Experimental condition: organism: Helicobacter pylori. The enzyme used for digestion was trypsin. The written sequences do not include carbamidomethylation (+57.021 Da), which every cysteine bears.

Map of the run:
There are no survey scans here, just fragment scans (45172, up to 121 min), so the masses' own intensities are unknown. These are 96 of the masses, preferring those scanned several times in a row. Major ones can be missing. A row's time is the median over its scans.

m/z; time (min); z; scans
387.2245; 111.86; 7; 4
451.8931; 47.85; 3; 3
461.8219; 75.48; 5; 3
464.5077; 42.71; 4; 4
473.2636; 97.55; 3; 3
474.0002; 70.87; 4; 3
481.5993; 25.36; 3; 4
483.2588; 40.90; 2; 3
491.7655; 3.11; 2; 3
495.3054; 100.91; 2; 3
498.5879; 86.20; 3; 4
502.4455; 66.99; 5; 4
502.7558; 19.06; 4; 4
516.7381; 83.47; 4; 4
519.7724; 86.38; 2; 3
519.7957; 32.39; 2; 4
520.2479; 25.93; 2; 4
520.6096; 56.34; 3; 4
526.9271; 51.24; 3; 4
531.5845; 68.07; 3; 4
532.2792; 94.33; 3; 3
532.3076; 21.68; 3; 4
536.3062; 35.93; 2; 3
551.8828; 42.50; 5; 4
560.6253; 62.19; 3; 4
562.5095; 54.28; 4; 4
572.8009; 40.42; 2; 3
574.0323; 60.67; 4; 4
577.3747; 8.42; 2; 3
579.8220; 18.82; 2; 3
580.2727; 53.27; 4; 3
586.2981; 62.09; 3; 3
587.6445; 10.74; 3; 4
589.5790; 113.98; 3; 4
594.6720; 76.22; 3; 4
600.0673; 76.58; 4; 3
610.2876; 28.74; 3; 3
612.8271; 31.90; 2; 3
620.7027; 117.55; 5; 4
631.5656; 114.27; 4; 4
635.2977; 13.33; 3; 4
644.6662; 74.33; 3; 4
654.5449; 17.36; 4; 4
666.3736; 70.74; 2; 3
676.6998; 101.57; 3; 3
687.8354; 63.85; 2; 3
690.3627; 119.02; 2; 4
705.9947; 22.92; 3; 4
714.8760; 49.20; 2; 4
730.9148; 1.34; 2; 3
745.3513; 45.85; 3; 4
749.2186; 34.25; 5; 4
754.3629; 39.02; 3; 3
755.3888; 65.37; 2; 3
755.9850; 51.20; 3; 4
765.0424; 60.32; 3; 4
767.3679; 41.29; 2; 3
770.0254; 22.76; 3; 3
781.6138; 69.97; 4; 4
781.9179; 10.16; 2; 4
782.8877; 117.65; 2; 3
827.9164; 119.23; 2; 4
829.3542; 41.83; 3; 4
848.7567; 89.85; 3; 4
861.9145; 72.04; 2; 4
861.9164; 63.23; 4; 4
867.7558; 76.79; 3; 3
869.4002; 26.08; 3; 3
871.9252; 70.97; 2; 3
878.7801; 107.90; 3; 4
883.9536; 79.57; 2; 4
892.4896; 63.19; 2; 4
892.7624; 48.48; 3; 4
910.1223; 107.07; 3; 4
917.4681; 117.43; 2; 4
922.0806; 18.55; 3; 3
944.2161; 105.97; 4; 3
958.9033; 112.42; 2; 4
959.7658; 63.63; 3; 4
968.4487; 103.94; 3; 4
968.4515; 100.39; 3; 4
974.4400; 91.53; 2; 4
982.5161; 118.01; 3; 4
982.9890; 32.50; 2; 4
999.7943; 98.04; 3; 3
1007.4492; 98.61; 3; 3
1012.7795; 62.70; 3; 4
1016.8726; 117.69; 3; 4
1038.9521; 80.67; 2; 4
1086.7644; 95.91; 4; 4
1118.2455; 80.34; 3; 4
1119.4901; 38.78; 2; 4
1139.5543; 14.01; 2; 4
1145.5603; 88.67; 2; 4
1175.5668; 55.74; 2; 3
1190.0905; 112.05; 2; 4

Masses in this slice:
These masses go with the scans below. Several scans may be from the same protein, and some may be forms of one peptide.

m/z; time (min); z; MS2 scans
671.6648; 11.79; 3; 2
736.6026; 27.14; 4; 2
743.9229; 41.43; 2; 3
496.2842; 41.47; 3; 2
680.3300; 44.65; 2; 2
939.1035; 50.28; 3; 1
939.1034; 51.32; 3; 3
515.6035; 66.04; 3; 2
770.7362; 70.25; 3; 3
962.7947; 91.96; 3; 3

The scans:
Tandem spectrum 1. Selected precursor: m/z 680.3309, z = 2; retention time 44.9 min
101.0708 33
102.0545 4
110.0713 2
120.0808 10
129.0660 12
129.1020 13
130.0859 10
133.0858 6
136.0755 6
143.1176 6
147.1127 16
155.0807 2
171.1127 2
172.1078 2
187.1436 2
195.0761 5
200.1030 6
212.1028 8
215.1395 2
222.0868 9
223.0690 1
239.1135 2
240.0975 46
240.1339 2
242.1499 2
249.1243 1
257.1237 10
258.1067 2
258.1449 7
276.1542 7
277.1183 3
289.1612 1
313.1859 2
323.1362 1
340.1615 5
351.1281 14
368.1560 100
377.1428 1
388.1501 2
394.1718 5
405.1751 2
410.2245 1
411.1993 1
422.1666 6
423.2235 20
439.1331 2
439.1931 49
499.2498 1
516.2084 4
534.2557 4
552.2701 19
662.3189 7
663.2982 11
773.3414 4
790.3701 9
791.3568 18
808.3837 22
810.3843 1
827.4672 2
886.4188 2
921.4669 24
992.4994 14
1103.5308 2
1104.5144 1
Interpretation: [Gln->pyro-Glu]-QQQALQQEFEK - 0.99
Source protein: Sodium:calcium antiporter (RGC53_02215, A0AAW8XC22)
What each peak is: 368.16 -> b3, 439.19 -> b4, 240.10 -> b2, 101.07 -> Imm-Q, 921.47 -> y7, 423.22 -> y3, 147.11 -> y1, 351.13 -> b3-NH3, 992.50 -> y8, 129.10 -> y1-H2O, 120.08 -> Imm-F, 257.12 -> internal QQ, 130.09 -> y1-NH3, 222.09 -> b2-H2O, 212.10 -> a2, 662.32 -> b6-H2O, 276.15 -> y2, 258.14 -> y2-H2O, 422.17 -> b4-NH3, 200.10 -> internal QA, 340.16 -> a3, 534.26 -> y4-H2O, 102.05 -> Imm-E, 277.12 -> internal EF, 313.19 -> internal QAL, 258.11 -> internal QE, 1103.53 -> y9-NH3, 405.18 -> internal QEF, 242.15 -> internal LQ, 172.11 -> internal QA-CO, 499.25 -> internal LQQE, 249.12 -> internal EF-CO, 223.07 -> b2-NH3, 411.20 -> a4

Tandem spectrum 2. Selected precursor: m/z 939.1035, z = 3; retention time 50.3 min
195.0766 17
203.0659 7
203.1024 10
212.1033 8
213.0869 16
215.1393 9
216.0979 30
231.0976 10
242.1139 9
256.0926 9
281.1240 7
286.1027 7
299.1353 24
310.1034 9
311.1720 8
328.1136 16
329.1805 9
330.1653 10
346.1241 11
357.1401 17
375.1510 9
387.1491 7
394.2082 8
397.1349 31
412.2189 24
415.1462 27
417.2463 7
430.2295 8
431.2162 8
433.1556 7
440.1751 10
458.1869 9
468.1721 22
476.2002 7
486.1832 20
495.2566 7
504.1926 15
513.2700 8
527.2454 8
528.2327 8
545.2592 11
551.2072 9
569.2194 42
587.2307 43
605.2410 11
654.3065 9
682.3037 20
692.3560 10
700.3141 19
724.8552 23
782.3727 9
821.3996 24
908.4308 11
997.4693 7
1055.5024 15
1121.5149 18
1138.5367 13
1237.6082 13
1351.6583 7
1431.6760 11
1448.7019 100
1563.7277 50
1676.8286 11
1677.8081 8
Interpretation: AETDSATINTTVDPNVMFSESSTGNVK - 0.60
Source protein: Sodium:calcium antiporter (RGC53_02215, A0AAW8XC22), if the peptide is right
What each peak is: 821.40 -> y8, 486.18 -> b5-H2O, 1055.50 -> y10, 504.19 -> b5, 908.43 -> y9, 692.36 -> y7, 476.20 -> a5, 417.25 -> y4

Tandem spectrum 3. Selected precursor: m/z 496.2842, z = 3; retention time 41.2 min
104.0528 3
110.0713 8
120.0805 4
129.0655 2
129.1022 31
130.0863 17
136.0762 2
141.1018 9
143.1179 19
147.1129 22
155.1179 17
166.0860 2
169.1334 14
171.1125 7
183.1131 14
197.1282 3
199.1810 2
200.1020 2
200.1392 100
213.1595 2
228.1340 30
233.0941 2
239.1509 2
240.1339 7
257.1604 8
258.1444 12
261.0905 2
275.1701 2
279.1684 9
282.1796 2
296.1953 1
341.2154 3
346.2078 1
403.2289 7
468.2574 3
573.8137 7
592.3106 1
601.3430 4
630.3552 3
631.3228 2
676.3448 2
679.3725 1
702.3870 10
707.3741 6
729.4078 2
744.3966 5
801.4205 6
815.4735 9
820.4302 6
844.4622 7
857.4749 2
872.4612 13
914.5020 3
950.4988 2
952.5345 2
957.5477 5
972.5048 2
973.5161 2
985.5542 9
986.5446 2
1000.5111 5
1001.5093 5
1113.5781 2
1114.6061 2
Interpretation: NIIPVRDYLGAQK - 0.99
Source protein: Pyruvate ferredoxin oxidoreductase (DD776_06115, A0A0L0Q4W7)
What each peak is: 200.14 -> a2, 129.10 -> y1-H2O, 228.13 -> b2, 147.11 -> y1, 143.12 -> internal LG-CO, 130.09 -> y1-NH3, 169.13 -> internal PV-CO, 258.14 -> y2-NH3, 257.16 -> y2-H2O, 403.23 -> y4, 573.81 -> y10^2, 171.11 -> internal LG, 744.40 -> internal PVRDYL, 197.13 -> internal PV, 630.36 -> y11^2, 341.22 -> b3, 468.26 -> internal PVRD, 129.07 -> internal GA, 275.17 -> y2, 200.10 -> internal AQ, 950.50 -> y8, 136.08 -> Imm-Y, 346.21 -> y3, 679.37 -> y6

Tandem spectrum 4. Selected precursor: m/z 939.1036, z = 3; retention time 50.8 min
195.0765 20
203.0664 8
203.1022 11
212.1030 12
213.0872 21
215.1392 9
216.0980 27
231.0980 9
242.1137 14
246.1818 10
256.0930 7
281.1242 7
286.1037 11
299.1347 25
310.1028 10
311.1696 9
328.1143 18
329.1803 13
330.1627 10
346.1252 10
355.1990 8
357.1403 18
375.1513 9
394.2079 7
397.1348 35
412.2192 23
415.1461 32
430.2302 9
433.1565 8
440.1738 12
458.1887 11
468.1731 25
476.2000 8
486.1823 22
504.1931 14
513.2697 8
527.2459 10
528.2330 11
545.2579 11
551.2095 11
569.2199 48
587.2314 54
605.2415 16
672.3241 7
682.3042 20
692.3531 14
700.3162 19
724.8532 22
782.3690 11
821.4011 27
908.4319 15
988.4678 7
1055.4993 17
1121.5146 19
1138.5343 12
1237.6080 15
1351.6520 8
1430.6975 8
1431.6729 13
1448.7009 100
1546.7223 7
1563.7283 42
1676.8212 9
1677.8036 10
Interpretation: AETDSATINTTVDPNVMFSESSTGNVK - 0.90
Source protein: Sodium:calcium antiporter (RGC53_02215, A0AAW8XC22)
What each peak is: 821.40 -> y8, 486.18 -> b5-H2O, 1055.50 -> y10, 908.43 -> y9, 692.35 -> y7, 504.19 -> b5, 246.18 -> y2, 476.20 -> a5

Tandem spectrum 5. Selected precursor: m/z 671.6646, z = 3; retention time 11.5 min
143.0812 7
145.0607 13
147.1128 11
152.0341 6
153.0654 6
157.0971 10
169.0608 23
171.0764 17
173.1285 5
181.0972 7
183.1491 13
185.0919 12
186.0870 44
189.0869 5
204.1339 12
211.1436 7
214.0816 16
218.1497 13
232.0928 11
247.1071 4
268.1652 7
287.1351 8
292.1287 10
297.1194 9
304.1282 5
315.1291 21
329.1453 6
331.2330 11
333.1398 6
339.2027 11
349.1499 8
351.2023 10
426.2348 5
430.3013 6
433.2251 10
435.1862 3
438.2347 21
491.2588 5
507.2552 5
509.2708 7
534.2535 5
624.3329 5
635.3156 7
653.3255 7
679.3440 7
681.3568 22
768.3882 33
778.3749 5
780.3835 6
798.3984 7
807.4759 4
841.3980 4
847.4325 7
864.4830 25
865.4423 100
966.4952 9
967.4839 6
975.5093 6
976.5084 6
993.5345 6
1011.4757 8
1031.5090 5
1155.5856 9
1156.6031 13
Interpretation: SGSTPLGASTSTTPSGSVSFGK - 0.99
Source protein: Pyruvate ferredoxin oxidoreductase (DD776_06115, A0A0L0Q4W7)
What each peak is: 865.44 -> y9, 768.39 -> y8, 681.36 -> y7, 438.23 -> y4, 315.13 -> b4-H2O, 171.08 -> internal ST-H2O, 214.08 -> b3-H2O, 145.06 -> b2, 183.15 -> internal PL-CO, 185.09 -> internal PS, 204.13 -> y2, 232.09 -> b3, 147.11 -> y1, 339.20 -> internal PLGA, 292.13 -> internal SFG, 433.23 -> y9^2, 157.10 -> internal PS-CO, 351.20 -> y3, 966.50 -> y10, 847.43 -> y9-H2O, 653.33 -> b8-H2O, 211.14 -> internal PL, 268.17 -> internal PLG, 333.14 -> b4, 329.15 -> internal PSGS, 624.33 -> y6, 189.09 -> internal ST, 426.23 -> internal PLGAS, 841.40 -> b10-H2O
Probably co-isolated: GQYQGYDVVIAK, 2+, precursor 670.84. Ions: 186.09 -> b2, 218.15 -> y2, 331.23 -> y3, 349.15 -> b3, 430.30 -> y4, 864.48 -> y8

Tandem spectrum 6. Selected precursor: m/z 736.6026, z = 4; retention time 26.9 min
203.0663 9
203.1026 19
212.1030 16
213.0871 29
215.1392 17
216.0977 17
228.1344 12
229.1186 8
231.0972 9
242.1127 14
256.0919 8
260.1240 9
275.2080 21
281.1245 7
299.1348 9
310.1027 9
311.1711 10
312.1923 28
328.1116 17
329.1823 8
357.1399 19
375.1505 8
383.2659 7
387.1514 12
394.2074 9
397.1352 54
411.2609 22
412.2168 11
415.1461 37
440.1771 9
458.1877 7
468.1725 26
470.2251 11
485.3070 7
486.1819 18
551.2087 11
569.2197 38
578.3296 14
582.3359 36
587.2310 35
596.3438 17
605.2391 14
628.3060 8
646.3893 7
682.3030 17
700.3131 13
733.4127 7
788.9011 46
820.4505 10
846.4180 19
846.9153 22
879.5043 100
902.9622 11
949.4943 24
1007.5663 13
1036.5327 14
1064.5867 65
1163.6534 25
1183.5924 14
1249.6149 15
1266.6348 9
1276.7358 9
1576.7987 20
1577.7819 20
Compared with scan 4, this peptide measures about 128.09 Da heavier. Shifted by that mass: that scan's y7 to 820.45 (y8 here), y8 to 949.49 (y9 here), y9 to 1036.53 (y10 here), y10 to 1183.59 (y11 here).
Interpretation: AETDSATINTTVDPNVMFSESSTGNVKK - 0.90
Source protein: Sodium:calcium antiporter (RGC53_02215, A0AAW8XC22)
What each peak is: 949.49 -> y9, 275.21 -> y2, 486.18 -> b5-H2O, 1036.53 -> y10, 1183.59 -> y11, 820.45 -> y8, 646.39 -> y6, 733.41 -> y7

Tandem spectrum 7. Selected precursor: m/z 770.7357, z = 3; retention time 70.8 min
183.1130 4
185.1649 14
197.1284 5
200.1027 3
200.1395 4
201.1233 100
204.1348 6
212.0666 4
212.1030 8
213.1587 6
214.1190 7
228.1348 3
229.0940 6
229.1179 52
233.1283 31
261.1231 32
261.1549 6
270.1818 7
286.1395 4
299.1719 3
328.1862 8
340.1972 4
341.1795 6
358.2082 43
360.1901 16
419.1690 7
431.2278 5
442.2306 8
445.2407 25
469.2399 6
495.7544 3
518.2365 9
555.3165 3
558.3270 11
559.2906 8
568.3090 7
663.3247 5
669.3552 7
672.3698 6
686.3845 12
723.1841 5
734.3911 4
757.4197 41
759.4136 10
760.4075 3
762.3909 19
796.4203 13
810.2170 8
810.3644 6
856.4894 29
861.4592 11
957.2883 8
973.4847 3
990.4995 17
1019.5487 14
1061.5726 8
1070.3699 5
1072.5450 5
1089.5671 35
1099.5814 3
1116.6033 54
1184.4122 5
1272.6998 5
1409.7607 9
Interpretation: not identified

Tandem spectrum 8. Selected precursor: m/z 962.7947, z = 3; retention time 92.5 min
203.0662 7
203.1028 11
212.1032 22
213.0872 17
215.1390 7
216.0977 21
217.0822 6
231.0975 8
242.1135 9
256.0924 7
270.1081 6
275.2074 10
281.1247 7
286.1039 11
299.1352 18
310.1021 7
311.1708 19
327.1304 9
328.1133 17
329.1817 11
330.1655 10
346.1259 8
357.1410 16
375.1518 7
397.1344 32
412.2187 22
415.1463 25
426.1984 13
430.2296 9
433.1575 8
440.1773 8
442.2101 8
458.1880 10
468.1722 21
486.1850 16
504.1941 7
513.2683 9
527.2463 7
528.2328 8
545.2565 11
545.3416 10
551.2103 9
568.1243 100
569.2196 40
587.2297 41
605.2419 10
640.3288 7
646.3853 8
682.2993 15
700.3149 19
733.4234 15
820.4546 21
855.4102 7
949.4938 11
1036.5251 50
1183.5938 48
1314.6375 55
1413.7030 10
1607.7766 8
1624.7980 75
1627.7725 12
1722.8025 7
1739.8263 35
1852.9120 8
Interpretation: ETDSATINTTIDPNVMFSESSTGNVKK - 0.99
Source protein: a variant or close relative of Sodium:calcium antiporter (RGC53_02215, A0AAW8XC22)
What each peak is: 1624.80 -> y15, 1314.64 -> y12, 1036.53 -> y10, 1183.59 -> y11, 587.23 -> b6-H2O, 1739.83 -> y16, 415.15 -> b4-H2O, 212.10 -> internal PN, 820.45 -> y8, 216.10 -> internal NT, 311.17 -> internal PNV, 700.31 -> b7-H2O, 213.09 -> b2-H2O, 328.11 -> b3-H2O, 486.19 -> b5-H2O, 733.42 -> y7, 426.20 -> internal DPNV, 203.10 -> a2, 329.18 -> internal TIN, 949.49 -> y9, 275.21 -> y2, 605.24 -> b6, 330.17 -> internal TID, 545.34 -> y5, 1413.70 -> y13, 430.23 -> internal TINT, 327.13 -> internal DPN, 433.16 -> b4, 1607.78 -> y15-NH3, 1852.91 -> y17, 346.13 -> b3, 646.39 -> y6, 231.10 -> b2, 442.21 -> internal PNVM, 1722.80 -> y16-NH3, 203.07 -> internal DS, 375.15 -> internal TDSA, 215.14 -> internal TI, 504.19 -> b5, 217.08 -> internal TD

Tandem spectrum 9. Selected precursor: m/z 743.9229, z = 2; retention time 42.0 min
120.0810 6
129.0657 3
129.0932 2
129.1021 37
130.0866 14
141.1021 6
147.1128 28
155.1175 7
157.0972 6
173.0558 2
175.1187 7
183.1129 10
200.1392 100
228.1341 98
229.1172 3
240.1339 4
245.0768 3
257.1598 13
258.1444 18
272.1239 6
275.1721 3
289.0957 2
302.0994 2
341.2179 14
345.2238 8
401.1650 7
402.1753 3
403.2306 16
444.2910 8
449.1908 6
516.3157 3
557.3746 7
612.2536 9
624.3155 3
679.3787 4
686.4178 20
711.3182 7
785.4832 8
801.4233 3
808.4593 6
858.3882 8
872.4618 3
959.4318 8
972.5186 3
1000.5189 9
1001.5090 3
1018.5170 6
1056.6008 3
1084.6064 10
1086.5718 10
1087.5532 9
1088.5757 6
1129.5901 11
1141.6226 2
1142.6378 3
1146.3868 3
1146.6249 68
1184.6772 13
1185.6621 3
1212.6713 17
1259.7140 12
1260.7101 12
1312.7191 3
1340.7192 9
The same neutral mass as scan 3, in a different charge state. Shared peaks include scan 3's b2, b3, y1, y2, y4 and y6.
Interpretation: NIIPVRDYLGAQK - 0.99
Source protein: Pyruvate ferredoxin oxidoreductase (DD776_06115, A0A0L0Q4W7)
What each peak is: 200.14 -> a2, 228.13 -> b2, 1146.62 -> y10, 129.10 -> y1-H2O, 147.11 -> y1, 258.14 -> y2-NH3, 1212.67 -> b11, 403.23 -> y4, 341.22 -> b3, 130.09 -> y1-NH3, 257.16 -> y2-H2O, 1184.68 -> a11, 1260.71 -> y11 iso1, 1259.71 -> y11, 1129.59 -> y10-NH3, 1084.61 -> b9, 1340.72 -> b12, 808.46 -> b7, 679.38 -> y6, 129.07 -> internal GA, 516.32 -> y5, 275.17 -> y2, 1141.62 -> b10

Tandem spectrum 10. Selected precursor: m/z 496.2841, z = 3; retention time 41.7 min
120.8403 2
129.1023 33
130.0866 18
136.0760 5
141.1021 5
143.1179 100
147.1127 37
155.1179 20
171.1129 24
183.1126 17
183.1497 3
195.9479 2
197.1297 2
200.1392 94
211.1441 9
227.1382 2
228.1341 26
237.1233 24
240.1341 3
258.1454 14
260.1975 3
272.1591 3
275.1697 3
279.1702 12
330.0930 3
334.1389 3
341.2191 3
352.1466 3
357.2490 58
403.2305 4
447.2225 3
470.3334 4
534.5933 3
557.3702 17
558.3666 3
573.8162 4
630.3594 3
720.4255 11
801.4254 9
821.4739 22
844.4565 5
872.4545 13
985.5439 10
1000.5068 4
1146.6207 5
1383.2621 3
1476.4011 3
Same precursor as scan 3. The peaks in common include that scan's b2, b3, y1, y2, y4, y10^2 and y11^2.
Interpretation: NIIPVRDYLGAQK - 0.90
Source protein: Pyruvate ferredoxin oxidoreductase (DD776_06115, A0A0L0Q4W7)
What each peak is: 200.14 -> a2, 147.11 -> y1, 129.10 -> y1-H2O, 228.13 -> b2, 130.09 -> y1-NH3, 258.15 -> y2-NH3, 136.08 -> Imm-Y, 1146.62 -> y10, 573.82 -> y10^2, 403.23 -> y4, 341.22 -> b3, 630.36 -> y11^2, 275.17 -> y2

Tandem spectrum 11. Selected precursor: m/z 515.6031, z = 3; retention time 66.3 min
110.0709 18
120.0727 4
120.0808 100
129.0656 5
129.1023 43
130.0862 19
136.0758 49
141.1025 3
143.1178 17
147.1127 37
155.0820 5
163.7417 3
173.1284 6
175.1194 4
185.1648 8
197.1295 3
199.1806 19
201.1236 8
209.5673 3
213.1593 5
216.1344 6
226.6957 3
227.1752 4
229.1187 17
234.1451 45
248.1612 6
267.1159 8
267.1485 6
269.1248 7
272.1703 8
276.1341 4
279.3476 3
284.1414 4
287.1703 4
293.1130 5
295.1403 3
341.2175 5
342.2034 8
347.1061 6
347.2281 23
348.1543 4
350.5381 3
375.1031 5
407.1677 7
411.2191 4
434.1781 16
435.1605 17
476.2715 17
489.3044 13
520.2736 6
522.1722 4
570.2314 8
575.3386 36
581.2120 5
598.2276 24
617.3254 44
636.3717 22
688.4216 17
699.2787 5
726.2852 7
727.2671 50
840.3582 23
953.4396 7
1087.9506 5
Interpretation: no confident match

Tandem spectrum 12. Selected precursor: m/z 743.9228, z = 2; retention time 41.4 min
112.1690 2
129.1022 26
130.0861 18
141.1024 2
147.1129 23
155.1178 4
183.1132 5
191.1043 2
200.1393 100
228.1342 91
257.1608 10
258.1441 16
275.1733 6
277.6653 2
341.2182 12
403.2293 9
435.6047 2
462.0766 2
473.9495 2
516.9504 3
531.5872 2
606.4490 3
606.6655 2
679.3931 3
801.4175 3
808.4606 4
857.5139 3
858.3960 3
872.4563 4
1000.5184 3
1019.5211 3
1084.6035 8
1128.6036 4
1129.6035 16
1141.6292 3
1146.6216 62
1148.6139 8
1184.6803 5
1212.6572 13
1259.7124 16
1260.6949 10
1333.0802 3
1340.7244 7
The same precursor as scan 9. Shared peaks include that scan's b10, b11, b12, y1, y2, y4, y10 and y11.
Interpretation: NIIPVRDYLGAQK - 0.99
Source protein: Pyruvate ferredoxin oxidoreductase (DD776_06115, A0A0L0Q4W7)
What each peak is: 200.14 -> a2, 228.13 -> b2, 1146.62 -> y10, 129.10 -> y1-H2O, 147.11 -> y1, 130.09 -> y1-NH3, 258.14 -> y2-NH3, 1259.71 -> y11, 1129.60 -> y10-NH3, 1212.66 -> b11, 341.22 -> b3, 257.16 -> y2-H2O, 403.23 -> y4, 1084.60 -> b9, 1340.72 -> b12, 275.17 -> y2, 1184.68 -> a11, 808.46 -> b7, 1128.60 -> y10-H2O, 1141.63 -> b10

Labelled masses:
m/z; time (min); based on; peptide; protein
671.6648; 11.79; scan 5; SGSTPLGASTSTTPSGSVSFGK; Pyruvate ferredoxin oxidoreductase (A0A0L0Q4W7)
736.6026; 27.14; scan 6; AETDSATINTTVDPNVMFSESSTGNVKK; Sodium:calcium antiporter (A0AAW8XC22)
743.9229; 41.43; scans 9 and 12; NIIPVRDYLGAQK; Pyruvate ferredoxin oxidoreductase (A0A0L0Q4W7)
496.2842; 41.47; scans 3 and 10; NIIPVRDYLGAQK; Pyruvate ferredoxin oxidoreductase (A0A0L0Q4W7)
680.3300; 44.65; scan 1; [Gln->pyro-Glu]-QQQALQQEFEK; Sodium:calcium antiporter (A0AAW8XC22)
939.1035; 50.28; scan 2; AETDSATINTTVDPNVMFSESSTGNVK (uncertain); Sodium:calcium antiporter (A0AAW8XC22), if the peptide is right
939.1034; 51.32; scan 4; AETDSATINTTVDPNVMFSESSTGNVK; Sodium:calcium antiporter (A0AAW8XC22)
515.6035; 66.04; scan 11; unknown; -
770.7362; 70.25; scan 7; unknown; -
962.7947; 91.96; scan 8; ETDSATINTTIDPNVMFSESSTGNVKK; a variant or close relative of Sodium:calcium antiporter (A0AAW8XC22)

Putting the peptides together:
- Scans 1, 4, 6 and 8: 4 peptides of Sodium:calcium antiporter (RGC53_02215, A0AAW8XC22) or of its close relatives. Scan 2 may belong here too.
- Scans 3, 5, 9, 10 and 12: 2 peptides of Pyruvate ferredoxin oxidoreductase (DD776_06115, A0A0L0Q4W7). These scans cover residues 150-171 and 266-278 of its 314 residues.